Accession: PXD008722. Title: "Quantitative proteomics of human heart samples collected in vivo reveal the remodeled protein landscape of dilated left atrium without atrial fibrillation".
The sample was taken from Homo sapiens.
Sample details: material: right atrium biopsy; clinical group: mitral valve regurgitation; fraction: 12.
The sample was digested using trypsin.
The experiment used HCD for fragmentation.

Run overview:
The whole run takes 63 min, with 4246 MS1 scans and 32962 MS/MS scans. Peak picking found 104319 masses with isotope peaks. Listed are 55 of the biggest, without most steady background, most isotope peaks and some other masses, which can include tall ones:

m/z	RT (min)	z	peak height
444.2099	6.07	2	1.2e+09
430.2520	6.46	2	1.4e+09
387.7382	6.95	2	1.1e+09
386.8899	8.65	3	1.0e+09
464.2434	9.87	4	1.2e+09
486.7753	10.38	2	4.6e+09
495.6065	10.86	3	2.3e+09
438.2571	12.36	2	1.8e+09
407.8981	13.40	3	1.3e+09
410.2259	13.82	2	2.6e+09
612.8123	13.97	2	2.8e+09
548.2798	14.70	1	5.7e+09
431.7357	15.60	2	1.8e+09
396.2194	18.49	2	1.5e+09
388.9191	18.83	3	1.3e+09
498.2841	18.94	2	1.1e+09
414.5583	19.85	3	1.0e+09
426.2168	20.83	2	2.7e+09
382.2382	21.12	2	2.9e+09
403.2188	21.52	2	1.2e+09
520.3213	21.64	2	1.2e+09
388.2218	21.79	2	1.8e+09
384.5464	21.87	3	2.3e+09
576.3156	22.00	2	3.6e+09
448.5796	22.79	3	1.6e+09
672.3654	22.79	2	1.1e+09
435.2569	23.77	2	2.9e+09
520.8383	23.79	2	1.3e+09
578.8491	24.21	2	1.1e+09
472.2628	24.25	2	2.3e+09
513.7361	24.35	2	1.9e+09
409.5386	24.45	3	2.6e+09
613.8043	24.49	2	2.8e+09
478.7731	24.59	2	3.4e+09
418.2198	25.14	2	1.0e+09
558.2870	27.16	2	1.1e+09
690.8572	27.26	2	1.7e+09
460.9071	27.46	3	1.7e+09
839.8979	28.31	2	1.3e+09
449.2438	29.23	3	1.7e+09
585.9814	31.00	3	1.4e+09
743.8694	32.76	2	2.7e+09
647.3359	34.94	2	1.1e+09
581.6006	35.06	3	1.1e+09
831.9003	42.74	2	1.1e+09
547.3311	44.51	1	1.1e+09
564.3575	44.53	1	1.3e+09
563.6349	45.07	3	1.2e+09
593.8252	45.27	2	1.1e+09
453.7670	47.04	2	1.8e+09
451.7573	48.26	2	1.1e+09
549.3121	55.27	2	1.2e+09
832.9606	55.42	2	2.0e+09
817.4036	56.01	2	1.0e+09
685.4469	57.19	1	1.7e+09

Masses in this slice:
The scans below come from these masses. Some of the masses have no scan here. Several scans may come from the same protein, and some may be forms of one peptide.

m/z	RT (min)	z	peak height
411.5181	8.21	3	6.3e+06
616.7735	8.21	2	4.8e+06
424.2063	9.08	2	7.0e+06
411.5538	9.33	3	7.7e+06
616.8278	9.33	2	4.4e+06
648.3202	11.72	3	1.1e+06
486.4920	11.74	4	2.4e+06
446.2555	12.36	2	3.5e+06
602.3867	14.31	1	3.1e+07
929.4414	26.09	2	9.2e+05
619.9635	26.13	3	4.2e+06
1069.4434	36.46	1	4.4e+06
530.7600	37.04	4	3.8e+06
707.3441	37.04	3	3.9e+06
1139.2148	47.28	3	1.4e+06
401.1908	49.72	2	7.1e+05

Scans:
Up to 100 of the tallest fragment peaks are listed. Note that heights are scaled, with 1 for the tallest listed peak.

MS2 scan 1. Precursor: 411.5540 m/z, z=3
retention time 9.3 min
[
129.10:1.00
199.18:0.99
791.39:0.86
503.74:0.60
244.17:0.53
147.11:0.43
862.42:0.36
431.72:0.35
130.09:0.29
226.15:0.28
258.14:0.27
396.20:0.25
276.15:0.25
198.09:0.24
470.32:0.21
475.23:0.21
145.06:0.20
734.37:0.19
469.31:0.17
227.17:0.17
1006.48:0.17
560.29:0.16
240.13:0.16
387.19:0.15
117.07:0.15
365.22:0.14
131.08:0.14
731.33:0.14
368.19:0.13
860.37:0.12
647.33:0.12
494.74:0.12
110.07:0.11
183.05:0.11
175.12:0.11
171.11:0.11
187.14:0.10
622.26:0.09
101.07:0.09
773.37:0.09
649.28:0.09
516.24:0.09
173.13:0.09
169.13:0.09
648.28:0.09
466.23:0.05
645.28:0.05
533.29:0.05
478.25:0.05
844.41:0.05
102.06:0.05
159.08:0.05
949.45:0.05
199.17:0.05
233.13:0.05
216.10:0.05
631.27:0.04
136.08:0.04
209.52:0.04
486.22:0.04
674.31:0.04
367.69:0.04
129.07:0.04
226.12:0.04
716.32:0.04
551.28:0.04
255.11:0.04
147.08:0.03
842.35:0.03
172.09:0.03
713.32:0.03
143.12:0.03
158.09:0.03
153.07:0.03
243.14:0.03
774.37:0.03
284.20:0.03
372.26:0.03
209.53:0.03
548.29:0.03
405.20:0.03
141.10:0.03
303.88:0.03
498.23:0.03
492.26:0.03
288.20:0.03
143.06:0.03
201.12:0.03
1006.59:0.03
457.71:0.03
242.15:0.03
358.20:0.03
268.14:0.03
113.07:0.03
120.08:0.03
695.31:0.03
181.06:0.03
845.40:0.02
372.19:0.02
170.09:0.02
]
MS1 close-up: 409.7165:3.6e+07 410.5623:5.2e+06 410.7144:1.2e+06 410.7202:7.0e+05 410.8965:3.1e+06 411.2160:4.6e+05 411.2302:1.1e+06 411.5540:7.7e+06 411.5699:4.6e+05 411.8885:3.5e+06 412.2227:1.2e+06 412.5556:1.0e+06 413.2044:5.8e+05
Leading candidate: LLGSAGSNKEEK [99%]
From: Ribosome quality control complex subunit NEMF (NEMF, O60524)
Marked peaks: 147.11 y1, 276.15 y2, 405.20 y3, 533.29 y4, 647.33 y5, 734.37 y6, 367.69 y6 2+, 791.39 y7, 396.20 y7 2+, 862.42 y8, 431.72 y8 2+, 949.45 y9, 475.23 y9 2+, 1006.48 y10, 503.74 y10 2+, 560.29 y11 2+, 227.17 b2, 284.20 b3, 129.10 y1-H2O, 130.09 y1-NH3, 258.14 y2-H2O, 387.19 y3-H2O, 773.37 y7-H2O, 774.37 y7-NH3, 844.41 y8-H2O, 845.40 y8-NH3, 466.23 y9-H2O 2+, 494.74 y10-H2O 2+, 551.28 y11-H2O 2+, 199.18 a2, 101.07 AG-CO internal, 117.07 GS-CO internal, 129.07 AG internal, 131.08 SA-CO internal, 143.12 LG-CO internal, 145.06 GS internal, 159.08 SA internal, 171.11 LG internal, 198.09 GSA-H2O internal, 216.10 GSA internal, 243.14 NK internal, 372.19 NKE internal, 102.06 Imm-E

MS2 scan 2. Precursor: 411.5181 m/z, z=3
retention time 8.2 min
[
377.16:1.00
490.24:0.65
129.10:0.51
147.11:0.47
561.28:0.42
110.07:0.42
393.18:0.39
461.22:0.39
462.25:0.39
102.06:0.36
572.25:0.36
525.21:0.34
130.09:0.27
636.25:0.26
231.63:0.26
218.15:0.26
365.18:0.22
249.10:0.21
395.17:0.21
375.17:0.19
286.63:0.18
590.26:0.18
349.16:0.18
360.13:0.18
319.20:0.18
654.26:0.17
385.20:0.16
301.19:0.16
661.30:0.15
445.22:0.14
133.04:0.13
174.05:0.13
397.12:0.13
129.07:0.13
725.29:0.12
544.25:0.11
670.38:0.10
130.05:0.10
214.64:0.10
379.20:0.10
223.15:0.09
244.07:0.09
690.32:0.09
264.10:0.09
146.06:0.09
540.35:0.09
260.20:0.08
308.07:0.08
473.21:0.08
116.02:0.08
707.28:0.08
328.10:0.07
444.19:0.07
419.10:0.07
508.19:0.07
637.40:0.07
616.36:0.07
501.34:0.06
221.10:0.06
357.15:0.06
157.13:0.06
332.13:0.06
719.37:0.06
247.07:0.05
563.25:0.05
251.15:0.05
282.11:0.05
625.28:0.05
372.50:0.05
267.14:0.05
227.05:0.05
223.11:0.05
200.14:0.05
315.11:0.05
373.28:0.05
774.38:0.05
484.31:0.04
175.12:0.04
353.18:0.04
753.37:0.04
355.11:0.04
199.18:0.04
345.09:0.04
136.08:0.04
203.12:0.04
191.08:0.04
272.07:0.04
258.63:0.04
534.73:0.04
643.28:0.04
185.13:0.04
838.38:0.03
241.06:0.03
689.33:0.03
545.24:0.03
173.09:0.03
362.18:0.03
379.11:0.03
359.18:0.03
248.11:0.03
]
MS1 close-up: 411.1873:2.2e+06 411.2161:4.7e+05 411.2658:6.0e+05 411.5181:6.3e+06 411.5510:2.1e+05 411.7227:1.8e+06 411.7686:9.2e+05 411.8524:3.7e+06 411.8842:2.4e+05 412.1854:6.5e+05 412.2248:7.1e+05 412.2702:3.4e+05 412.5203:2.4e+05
Leading candidate: EQHIAEC(cam)M(ox)AK [99%]
From: Large ribosomal subunit protein mL64 (GADD45GIP1, Q8TAE8)
Marked peaks: 147.11 y1, 218.15 y2, 365.18 y3, 525.21 y4, 654.26 y5, 725.29 y6, 838.38 y7, 395.17 b3, 129.10 y1-H2O, 130.09 y1-NH3, 200.14 y2-H2O, 301.19 y3-CH4SO, 461.22 y4-CH4SO, 508.19 y4-NH3, 590.26 y5-CH4SO, 636.25 y5-H2O, 661.30 y6-CH4SO, 707.28 y6-H2O, 774.38 y7-CH4SO, 377.16 b3-H2O, 490.24 b4-H2O, 561.28 b5-H2O, 690.32 b6-H2O, 102.06 a1, 379.11 C(cam)M(ox)A internal, 110.07 Imm-H, 133.04 Imm-C(cam)

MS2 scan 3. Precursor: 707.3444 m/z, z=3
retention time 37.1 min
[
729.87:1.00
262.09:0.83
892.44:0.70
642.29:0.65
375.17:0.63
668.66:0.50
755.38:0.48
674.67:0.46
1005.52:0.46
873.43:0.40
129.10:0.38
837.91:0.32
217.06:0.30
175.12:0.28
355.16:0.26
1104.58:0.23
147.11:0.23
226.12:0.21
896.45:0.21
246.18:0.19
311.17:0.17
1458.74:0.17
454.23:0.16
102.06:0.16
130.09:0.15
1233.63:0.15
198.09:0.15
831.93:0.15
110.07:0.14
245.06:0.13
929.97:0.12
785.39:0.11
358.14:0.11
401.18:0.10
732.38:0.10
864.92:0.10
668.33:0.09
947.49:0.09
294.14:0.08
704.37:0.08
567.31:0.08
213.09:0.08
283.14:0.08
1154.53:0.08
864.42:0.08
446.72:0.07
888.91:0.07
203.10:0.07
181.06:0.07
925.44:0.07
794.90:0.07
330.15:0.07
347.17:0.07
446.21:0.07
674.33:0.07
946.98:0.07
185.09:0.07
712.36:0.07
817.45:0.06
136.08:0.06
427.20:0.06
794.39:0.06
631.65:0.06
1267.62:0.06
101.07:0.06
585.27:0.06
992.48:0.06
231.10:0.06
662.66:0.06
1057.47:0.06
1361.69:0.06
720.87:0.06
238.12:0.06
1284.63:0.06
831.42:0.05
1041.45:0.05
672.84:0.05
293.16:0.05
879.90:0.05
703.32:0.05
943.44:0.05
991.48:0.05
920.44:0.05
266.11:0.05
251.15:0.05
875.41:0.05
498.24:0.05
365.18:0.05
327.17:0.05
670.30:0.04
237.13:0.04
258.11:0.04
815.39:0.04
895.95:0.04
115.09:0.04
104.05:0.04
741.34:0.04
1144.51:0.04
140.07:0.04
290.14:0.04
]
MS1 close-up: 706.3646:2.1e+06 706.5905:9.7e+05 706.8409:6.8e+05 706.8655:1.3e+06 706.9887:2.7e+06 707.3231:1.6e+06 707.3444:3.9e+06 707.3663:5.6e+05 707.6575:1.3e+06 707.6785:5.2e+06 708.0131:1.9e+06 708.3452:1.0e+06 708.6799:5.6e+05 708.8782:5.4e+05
Leading candidate: M(ox)NLASEPQEVLHIGSAHN(deam)R [99%]
From: PDZ and LIM domain protein 1 (PDLIM1, O00151)
Marked peaks: 175.12 y1, 290.14 y2, 427.20 y3, 498.24 y4, 585.27 y5, 642.29 y6, 755.38 y7, 892.44 y8, 446.72 y8 2+, 1005.52 y9, 1104.58 y10, 1233.63 y11, 1361.69 y12, 1458.74 y13, 729.87 y13 2+, 794.39 y14 2+, 837.91 y15 2+, 873.43 y16 2+, 929.97 y17 2+, 262.09 b2, 375.17 b3, 446.21 b4, 875.41 y8-NH3, 672.84 y12-NH3 2+, 720.87 y13-H2O 2+, 785.39 y14-H2O 2+, 864.42 y16-H2O 2+, 864.92 y16-NH3 2+, 198.09 b2-CH4SO, 245.06 b2-NH3, 311.17 b3-CH4SO, 358.14 b3-NH3, 347.17 a3, 226.12 PQ internal, 251.15 LH internal, 258.11 QE internal, 355.16 EPQ internal, 454.23 PQEV internal, 567.31 PQEVL internal, 704.37 PQEVLH internal, 101.07 Imm-Q, 102.06 Imm-E, 104.05 Imm-M, 110.07 Imm-H, 794.90 y14 2+ isotope

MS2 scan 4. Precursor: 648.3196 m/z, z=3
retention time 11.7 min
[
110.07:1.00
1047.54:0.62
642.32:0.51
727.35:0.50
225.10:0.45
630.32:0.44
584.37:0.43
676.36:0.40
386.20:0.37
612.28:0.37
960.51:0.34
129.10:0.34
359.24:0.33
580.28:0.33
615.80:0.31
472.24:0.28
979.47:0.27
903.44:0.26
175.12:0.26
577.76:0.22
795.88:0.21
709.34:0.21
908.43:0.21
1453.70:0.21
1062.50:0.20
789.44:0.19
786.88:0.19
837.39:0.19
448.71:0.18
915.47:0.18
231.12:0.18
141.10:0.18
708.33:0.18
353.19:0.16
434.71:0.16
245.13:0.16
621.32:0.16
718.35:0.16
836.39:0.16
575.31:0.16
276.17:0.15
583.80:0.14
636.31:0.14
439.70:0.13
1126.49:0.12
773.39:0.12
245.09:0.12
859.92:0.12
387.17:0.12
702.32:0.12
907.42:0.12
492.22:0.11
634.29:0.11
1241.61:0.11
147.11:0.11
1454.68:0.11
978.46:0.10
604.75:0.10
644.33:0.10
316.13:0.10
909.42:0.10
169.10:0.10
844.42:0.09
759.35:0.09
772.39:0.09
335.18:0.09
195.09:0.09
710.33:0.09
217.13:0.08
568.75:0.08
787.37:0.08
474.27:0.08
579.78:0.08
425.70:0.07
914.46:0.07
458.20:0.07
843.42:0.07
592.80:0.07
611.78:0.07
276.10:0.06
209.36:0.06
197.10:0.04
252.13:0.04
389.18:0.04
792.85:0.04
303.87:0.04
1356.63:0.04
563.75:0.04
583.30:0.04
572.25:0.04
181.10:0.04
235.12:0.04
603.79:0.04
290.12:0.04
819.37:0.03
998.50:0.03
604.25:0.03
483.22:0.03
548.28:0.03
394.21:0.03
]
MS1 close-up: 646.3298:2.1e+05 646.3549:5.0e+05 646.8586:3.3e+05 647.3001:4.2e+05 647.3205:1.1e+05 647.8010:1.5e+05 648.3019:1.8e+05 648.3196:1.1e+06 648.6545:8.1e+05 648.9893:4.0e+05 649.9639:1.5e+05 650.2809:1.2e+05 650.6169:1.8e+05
Leading candidate: HSKHPDGHSGNLTTDALR [99%]
From: cGMP-dependent protein kinase 2 (PRKG2, Q13237)
Marked peaks: 175.12 y1, 359.24 y3, 474.27 y4, 575.31 y5, 676.36 y6, 789.44 y7, 960.51 y9, 1047.54 y10, 592.80 y11 2+, 1241.61 y12, 621.32 y12 2+, 1356.63 y13, 1453.70 y14, 727.35 y14 2+, 795.88 y15 2+, 859.92 y16 2+, 903.44 y17 2+, 225.10 b2, 353.19 b3, 702.32 b6, 759.35 b7, 448.71 b8 2+, 492.22 b9 2+, 577.76 b11 2+, 634.29 b12 2+, 792.85 b15 2+, 583.80 y11-H2O 2+, 718.35 y14-H2O 2+, 786.88 y15-H2O 2+, 787.37 y15-NH3 2+, 335.18 b3-H2O, 472.24 b4-H2O, 439.70 b8-H2O 2+, 483.22 b9-H2O 2+, 568.75 b11-H2O 2+, 819.37 b16-H2O 2+, 197.10 a2, 642.32 p-H2O 3+, 195.09 GH internal, 235.12 HP internal, 386.20 GNLT internal, 110.07 Imm-H

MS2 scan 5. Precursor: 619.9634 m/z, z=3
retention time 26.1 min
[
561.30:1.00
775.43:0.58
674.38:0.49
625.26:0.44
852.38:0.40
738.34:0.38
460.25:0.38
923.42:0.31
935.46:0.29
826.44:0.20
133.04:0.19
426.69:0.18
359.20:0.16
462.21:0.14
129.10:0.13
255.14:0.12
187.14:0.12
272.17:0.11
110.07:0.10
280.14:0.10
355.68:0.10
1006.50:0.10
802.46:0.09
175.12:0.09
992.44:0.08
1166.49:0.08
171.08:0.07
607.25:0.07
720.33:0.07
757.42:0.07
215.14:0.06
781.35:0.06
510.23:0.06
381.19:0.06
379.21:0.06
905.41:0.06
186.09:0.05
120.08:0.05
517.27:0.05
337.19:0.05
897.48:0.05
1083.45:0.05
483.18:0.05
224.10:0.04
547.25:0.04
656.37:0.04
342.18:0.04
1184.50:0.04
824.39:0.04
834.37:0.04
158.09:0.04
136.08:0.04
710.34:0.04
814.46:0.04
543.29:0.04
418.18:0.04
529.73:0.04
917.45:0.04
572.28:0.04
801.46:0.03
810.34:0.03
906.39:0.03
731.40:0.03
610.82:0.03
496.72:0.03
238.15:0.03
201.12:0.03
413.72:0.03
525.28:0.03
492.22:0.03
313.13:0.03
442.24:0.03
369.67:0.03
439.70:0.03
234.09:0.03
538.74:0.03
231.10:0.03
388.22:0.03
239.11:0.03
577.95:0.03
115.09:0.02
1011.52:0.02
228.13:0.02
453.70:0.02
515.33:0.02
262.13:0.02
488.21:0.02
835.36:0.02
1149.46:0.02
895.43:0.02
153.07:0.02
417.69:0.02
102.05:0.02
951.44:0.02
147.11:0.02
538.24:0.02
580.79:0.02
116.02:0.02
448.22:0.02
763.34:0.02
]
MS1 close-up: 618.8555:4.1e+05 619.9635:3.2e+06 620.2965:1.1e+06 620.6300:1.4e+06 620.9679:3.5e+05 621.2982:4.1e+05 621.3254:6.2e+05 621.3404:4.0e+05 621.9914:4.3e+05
Leading candidate: AAHTEDINAC(cam)TLTTSPR [99%]
From: RAF proto-oncogene serine/threonine-protein kinase (RAF1, P04049)
Marked peaks: 175.12 y1, 272.17 y2, 359.20 y3, 460.25 y4, 561.30 y5, 674.38 y6, 775.43 y7, 388.22 y7 2+, 935.46 y8, 1006.50 y9, 280.14 b3, 381.19 b4, 510.23 b5, 625.26 b6, 313.13 b6 2+, 738.34 b7, 369.67 b7 2+, 852.38 b8, 426.69 b8 2+, 923.42 b9, 462.21 b9 2+, 1083.45 b10, 1184.50 b11, 158.09 y1-NH3, 255.14 y2-NH3, 342.18 y3-NH3, 442.24 y4-H2O, 543.29 y5-H2O, 656.37 y6-H2O, 757.42 y7-H2O, 379.21 y7-H2O 2+, 917.45 y8-H2O, 262.13 b3-H2O, 492.22 b5-H2O, 607.25 b6-H2O, 720.33 b7-H2O, 834.37 b8-H2O, 835.36 b8-NH3, 417.69 b8-H2O 2+, 418.18 b8-NH3 2+, 905.41 b9-H2O, 906.39 b9-NH3, 453.70 b9-NH3 2+, 1166.49 b11-H2O, 115.09 a2, 710.34 a7, 824.39 a8, 895.43 a9, 186.09 NA internal, 187.14 TL-CO internal, 215.14 TL internal, 228.13 IN internal, 231.10 TE internal, 239.11 HT internal, 483.18 HTED internal, 102.05 Imm-E, 110.07 Imm-H, 133.04 Imm-C(cam)

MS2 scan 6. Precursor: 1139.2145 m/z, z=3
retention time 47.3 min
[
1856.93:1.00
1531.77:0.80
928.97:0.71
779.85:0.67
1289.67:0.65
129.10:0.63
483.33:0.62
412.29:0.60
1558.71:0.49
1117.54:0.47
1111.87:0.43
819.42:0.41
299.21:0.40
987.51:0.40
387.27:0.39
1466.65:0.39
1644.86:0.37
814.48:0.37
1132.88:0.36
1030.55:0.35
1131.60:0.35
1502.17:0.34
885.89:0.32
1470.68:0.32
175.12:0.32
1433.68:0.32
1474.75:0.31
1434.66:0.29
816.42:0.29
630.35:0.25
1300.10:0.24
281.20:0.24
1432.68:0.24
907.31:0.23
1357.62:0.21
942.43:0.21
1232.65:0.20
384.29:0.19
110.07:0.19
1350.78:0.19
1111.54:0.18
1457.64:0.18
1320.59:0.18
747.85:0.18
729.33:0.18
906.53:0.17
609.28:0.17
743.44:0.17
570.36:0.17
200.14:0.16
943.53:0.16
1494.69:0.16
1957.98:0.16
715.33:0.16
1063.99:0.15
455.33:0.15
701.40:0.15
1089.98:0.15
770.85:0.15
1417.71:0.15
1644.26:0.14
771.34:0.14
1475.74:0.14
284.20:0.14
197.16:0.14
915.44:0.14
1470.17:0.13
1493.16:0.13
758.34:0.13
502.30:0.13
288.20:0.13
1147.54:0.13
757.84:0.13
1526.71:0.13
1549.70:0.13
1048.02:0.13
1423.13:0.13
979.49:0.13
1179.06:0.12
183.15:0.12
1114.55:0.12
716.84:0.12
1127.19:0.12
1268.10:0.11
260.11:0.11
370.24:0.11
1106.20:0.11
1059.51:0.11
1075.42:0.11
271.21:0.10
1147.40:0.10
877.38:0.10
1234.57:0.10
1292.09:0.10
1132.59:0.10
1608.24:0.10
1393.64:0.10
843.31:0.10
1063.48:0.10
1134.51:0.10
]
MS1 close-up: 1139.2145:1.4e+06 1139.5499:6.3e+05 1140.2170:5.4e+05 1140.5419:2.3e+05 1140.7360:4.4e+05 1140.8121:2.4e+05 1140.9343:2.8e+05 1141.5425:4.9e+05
Leading candidate: KAVLASMDNENM(ox)HTPDIGGQGTTSEAIQDVIR picked at isotope +1 [99%]
From: Isocitrate dehydrogenase [NAD] subunit gamma, mitochondrial (IDH3G, P51553)
Marked peaks: 175.12 y1, 288.20 y2, 387.27 y3, 502.30 y4, 630.35 y5, 743.44 y6, 814.48 y7, 943.53 y8, 1030.55 y9, 1131.60 y10, 1232.65 y11, 1289.67 y12, 1417.71 y13, 1474.75 y14, 1531.77 y15, 1644.86 y16, 1856.93 y18, 928.97 y18 2+, 1957.98 y19, 979.49 y19 2+, 1048.02 y20 2+, 1300.10 y24 2+, 1357.62 y25 2+, 1423.13 y26 2+, 1466.65 y27 2+, 1502.17 y28 2+, 1608.24 y30 2+, 200.14 b2, 299.21 b3, 412.29 b4, 483.33 b5, 570.36 b6, 701.40 b7, 816.42 b8, 1059.51 b10, 1320.59 b12, 1457.64 b13, 729.33 b13 2+, 1558.71 b14, 779.85 b14 2+, 885.89 b16 2+, 942.43 b17 2+, 1063.48 b20 2+, 370.24 y3-NH3, 1234.57 y23-NH3 2+, 1268.10 y24-CH4SO 2+, 1434.66 y27-CH4SO 2+, 1470.17 y28-CH4SO 2+, 1493.16 y28-H2O 2+, 1549.70 y29-H2O 2+, 281.20 b3-H2O, 770.85 b14-H2O 2+, 771.34 b14-NH3 2+, 877.38 b16-NH3 2+, 1292.09 b25-H2O 2+, 271.21 a3, 384.29 a4, 455.33 a5, 1117.54 p-CH4SO 3+, 1132.88 p-H2O 3+, 284.20 AVL internal, 110.07 Imm-H, 1063.99 b20 2+ isotope, 1470.68 y28-CH4SO 2+ isotope

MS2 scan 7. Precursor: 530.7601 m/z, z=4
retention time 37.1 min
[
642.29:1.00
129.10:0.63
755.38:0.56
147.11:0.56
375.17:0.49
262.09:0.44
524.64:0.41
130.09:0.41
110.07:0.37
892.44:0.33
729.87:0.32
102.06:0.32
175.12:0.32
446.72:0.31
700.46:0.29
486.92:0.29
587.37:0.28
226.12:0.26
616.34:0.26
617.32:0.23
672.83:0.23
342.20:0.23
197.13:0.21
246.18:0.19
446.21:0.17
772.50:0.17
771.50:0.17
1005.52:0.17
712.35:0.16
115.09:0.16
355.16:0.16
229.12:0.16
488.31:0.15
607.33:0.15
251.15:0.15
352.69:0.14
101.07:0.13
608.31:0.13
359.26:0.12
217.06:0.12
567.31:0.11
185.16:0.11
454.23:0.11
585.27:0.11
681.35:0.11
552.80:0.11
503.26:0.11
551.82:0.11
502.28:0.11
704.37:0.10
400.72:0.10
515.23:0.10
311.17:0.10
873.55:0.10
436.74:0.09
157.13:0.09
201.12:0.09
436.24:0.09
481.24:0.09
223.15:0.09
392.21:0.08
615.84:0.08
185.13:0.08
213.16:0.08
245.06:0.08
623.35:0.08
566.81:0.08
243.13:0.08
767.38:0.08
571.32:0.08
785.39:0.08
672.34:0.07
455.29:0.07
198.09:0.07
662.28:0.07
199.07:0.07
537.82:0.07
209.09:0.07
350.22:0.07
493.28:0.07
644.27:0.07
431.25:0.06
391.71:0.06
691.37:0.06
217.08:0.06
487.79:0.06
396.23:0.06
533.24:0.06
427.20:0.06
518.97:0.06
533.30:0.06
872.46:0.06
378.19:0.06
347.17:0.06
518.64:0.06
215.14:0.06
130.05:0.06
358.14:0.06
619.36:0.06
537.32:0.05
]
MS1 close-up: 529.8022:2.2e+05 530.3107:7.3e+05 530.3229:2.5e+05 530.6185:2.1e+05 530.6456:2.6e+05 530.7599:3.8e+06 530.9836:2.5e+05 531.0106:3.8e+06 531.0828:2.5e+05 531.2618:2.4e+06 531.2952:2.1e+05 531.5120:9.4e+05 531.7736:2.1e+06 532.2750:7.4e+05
The same neutral mass as scan 3, in a different charge state and at about the same time. Shared peaks include scan 3's y3, y5, y6, y7, y8, y8 2+, y9 and y13 2+.
Leading candidate: M(ox)NLASEPQEVLHIGSAHN(deam)R [98%]
From: PDZ and LIM domain protein 1 (PDLIM1, O00151)
Marked peaks: 175.12 y1, 427.20 y3, 585.27 y5, 642.29 y6, 755.38 y7, 378.19 y7 2+, 892.44 y8, 446.72 y8 2+, 1005.52 y9, 503.26 y9 2+, 552.80 y10 2+, 617.32 y11 2+, 681.35 y12 2+, 729.87 y13 2+, 486.92 y13 3+, 262.09 b2, 375.17 b3, 446.21 b4, 533.24 b5, 662.28 b6, 608.31 y11-H2O 2+, 672.34 y12-H2O 2+, 672.83 y12-NH3 2+, 785.39 y14-H2O 2+, 198.09 b2-CH4SO, 245.06 b2-NH3, 311.17 b3-CH4SO, 358.14 b3-NH3, 515.23 b5-H2O, 644.27 b6-H2O, 347.17 a3, 157.13 LA-CO internal, 185.13 LA internal, 185.16 VL-CO internal, 199.07 SE-H2O internal, 201.12 EV-CO internal, 213.16 VL internal, 217.08 SE internal, 223.15 LH-CO internal, 226.12 PQ internal, 229.12 EV internal, 251.15 LH internal, 342.20 EVL internal, 350.22 VLH internal, 355.16 EPQ internal, 454.23 PQEV internal, 567.31 PQEVL internal, 704.37 PQEVLH internal, 101.07 Imm-Q, 102.06 Imm-E, 110.07 Imm-H

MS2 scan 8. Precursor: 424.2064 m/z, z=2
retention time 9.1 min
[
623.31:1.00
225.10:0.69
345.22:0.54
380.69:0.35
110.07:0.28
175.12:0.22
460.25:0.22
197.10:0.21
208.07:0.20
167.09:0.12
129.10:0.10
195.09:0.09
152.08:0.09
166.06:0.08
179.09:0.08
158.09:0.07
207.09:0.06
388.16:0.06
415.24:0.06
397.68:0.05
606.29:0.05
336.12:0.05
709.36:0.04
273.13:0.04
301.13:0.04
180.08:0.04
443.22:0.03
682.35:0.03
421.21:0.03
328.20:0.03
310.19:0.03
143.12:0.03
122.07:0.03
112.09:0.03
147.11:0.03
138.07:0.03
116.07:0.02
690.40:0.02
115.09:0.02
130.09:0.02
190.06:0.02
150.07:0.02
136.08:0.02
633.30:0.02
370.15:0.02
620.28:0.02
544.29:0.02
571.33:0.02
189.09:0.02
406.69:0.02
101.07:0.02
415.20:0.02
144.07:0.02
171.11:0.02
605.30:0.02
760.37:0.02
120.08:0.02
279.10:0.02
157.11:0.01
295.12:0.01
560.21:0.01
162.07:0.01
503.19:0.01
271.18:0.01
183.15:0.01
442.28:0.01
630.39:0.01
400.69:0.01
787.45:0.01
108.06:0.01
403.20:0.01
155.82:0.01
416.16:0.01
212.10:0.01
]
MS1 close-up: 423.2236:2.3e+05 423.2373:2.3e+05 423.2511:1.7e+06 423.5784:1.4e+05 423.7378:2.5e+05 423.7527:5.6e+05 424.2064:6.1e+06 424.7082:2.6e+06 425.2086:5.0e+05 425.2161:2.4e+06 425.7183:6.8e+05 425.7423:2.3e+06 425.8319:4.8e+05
Leading candidate: SHYDGIR [99%]
From: Striatin-4 (STRN4, Q9NRL3)
Marked peaks: 175.12 y1, 345.22 y3, 460.25 y4, 623.31 y5, 760.37 y6, 380.69 y6 2+, 225.10 b2, 388.16 b3, 503.19 b4, 560.21 b5, 157.11 y1-H2O, 158.09 y1-NH3, 271.18 y2-NH3, 328.20 y3-NH3, 443.22 y4-NH3, 605.30 y5-H2O, 606.29 y5-NH3, 207.09 b2-H2O, 370.15 b3-H2O, 197.10 a2, 415.20 p-H2O 2+, 143.12 GI-CO internal, 171.11 GI internal, 273.13 HY-CO internal, 279.10 YD internal, 301.13 HY internal, 336.12 YDG internal, 416.16 HYD internal, 110.07 Imm-H, 112.09 Imm-R-NH3, 136.08 Imm-Y

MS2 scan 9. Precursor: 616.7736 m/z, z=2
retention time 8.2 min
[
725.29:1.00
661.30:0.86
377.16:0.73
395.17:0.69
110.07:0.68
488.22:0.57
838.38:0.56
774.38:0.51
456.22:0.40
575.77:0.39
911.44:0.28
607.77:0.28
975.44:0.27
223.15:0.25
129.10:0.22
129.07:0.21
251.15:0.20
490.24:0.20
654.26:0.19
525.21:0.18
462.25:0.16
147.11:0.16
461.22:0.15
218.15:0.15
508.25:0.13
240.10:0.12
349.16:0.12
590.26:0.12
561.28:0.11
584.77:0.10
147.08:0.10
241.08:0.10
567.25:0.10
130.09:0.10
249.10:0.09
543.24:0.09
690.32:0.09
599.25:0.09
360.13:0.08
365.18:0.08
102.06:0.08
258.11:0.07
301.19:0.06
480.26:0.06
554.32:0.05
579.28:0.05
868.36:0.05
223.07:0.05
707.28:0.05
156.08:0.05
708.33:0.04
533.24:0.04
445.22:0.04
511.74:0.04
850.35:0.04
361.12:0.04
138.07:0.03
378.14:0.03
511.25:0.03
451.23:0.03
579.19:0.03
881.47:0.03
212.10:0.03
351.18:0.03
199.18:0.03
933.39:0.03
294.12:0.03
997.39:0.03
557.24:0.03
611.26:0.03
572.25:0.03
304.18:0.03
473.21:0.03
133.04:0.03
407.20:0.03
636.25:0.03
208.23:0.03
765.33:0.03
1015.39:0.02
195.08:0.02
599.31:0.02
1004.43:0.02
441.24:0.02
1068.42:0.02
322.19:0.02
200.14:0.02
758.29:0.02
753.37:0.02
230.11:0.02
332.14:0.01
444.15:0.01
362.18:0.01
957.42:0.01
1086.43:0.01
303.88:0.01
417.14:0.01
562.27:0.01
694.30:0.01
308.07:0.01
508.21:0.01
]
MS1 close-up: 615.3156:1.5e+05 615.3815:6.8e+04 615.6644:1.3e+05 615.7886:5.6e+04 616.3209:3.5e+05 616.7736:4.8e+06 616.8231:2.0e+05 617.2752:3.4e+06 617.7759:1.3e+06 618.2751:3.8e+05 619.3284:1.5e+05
The same neutral mass as scan 2, in a different charge state and at about the same time. Recurring here: scan 2's b3, y1, y2, y3, y4, y5, y6 and y7.
Leading candidate: EQHIAEC(cam)M(ox)AK [99%]
From: Large ribosomal subunit protein mL64 (GADD45GIP1, Q8TAE8)
Marked peaks: 147.11 y1, 218.15 y2, 365.18 y3, 525.21 y4, 654.26 y5, 725.29 y6, 838.38 y7, 975.44 y8, 488.22 y8 2+, 258.11 b2, 395.17 b3, 508.25 b4, 579.28 b5, 708.33 b6, 868.36 b7, 1015.39 b8, 1086.43 b9, 129.10 y1-H2O, 130.09 y1-NH3, 200.14 y2-H2O, 301.19 y3-CH4SO, 461.22 y4-CH4SO, 590.26 y5-CH4SO, 636.25 y5-H2O, 661.30 y6-CH4SO, 707.28 y6-H2O, 774.38 y7-CH4SO, 911.44 y8-CH4SO, 957.42 y8-H2O, 456.22 y8-CH4SO 2+, 543.24 y9-H2O 2+, 240.10 b2-H2O, 241.08 b2-NH3, 377.16 b3-H2O, 378.14 b3-NH3, 490.24 b4-H2O, 561.28 b5-H2O, 690.32 b6-H2O, 850.35 b7-H2O, 997.39 b8-H2O, 1068.42 b9-H2O, 102.06 a1, 230.11 a2, 480.26 a4, 584.77 p-CH4SO 2+, 607.77 p-H2O 2+, 223.15 HI-CO internal, 251.15 HI internal, 308.07 C(cam)M(ox) internal, 322.19 HIA internal, 361.12 AEC(cam) internal, 451.23 HIAE internal, 110.07 Imm-H, 133.04 Imm-C(cam)

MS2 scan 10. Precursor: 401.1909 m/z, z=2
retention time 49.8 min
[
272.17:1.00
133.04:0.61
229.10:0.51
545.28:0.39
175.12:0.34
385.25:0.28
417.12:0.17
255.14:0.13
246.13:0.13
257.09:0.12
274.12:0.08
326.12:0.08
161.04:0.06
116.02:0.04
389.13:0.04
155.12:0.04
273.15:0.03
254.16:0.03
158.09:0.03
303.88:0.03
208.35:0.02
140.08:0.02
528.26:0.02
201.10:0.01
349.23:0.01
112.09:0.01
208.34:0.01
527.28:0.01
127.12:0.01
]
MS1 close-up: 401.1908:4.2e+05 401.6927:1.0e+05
Leading candidate: DDADLPR [45%]; something unlisted [55%]
From: Roundabout homolog 2 (ROBO2, Q9HCK4), if the peptide is right
Marked peaks: 175.12 y1, 272.17 y2, 385.25 y3, 417.12 b4, 158.09 y1-NH3, 254.16 y2-H2O, 255.14 y2-NH3, 389.13 a4, 112.09 Imm-R-NH3

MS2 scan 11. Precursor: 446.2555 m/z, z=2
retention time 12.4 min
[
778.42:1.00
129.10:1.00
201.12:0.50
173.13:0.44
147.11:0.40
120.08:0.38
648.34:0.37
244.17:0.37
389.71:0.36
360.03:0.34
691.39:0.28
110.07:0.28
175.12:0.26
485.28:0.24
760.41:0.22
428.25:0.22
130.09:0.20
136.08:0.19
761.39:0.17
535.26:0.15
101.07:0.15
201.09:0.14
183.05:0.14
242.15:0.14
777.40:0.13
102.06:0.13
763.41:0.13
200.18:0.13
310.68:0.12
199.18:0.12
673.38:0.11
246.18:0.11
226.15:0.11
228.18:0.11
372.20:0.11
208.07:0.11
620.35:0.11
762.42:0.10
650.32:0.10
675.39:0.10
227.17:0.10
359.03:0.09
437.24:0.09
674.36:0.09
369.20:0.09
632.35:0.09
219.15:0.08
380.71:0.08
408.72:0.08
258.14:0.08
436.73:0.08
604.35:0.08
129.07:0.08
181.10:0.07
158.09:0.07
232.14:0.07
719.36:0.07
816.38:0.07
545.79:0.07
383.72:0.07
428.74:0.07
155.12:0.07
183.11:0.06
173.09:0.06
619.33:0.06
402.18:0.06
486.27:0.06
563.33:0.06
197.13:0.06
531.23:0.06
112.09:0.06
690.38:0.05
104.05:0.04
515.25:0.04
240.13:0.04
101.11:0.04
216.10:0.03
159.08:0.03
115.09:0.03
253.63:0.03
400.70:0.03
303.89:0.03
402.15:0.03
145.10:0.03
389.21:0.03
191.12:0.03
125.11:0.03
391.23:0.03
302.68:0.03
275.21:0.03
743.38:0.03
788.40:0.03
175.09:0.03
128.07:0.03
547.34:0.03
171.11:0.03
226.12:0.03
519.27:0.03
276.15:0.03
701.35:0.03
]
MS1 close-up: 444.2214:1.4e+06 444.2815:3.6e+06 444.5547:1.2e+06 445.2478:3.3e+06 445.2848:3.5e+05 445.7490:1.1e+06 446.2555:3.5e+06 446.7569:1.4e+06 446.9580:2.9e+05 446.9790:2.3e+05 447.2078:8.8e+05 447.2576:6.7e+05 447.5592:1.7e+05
Leading candidate: KESRPFK [45%]; KESRFPK [20%]; something unlisted [35%]
These differ by one swap of neighbours.
From: Developmental pluripotency-associated protein 3 (DPPA3, Q6W0C5), if the peptide is right
Marked peaks for the first candidate: 147.11 y1, 391.23 y3, 547.34 y4, 763.41 y6, 258.14 b2, 129.10 y1-H2O, 130.09 y1-NH3, 240.13 b2-H2O, 101.11 a1, 102.06 Imm-E, 112.09 Imm-R-NH3, 120.08 Imm-F

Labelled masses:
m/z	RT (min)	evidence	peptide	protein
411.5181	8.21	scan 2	EQHIAEC(cam)M(ox)AK	GADD45GIP1
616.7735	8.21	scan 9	EQHIAEC(cam)M(ox)AK	GADD45GIP1
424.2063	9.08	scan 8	SHYDGIR	STRN4
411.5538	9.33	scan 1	LLGSAGSNKEEK	NEMF
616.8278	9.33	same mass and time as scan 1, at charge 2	LLGSAGSNKEEK	NEMF
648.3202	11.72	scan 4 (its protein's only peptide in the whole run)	HSKHPDGHSGNLTTDALR	PRKG2 (rests on one peptide)
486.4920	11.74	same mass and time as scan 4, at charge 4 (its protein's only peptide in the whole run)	HSKHPDGHSGNLTTDALR	PRKG2 (rests on one peptide)
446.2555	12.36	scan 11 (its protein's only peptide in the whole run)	KESRPFK (only a guess)	DPPA3, if the peptide is right (rests on one peptide)
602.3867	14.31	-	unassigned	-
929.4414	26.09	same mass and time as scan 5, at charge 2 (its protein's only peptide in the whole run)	AAHTEDINAC(cam)TLTTSPR	RAF1 (rests on one peptide)
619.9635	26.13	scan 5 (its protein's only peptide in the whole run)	AAHTEDINAC(cam)TLTTSPR	RAF1 (rests on one peptide)
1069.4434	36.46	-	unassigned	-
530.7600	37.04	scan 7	M(ox)NLASEPQEVLHIGSAHN(deam)R	PDLIM1
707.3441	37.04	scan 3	M(ox)NLASEPQEVLHIGSAHN(deam)R	PDLIM1
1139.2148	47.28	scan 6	KAVLASMDNENM(ox)HTPDIGGQGTTSEAIQDVIR picked at isotope +1	IDH3G
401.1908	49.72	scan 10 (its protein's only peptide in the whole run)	DDADLPR (only a guess)	ROBO2, if the peptide is right (rests on one peptide)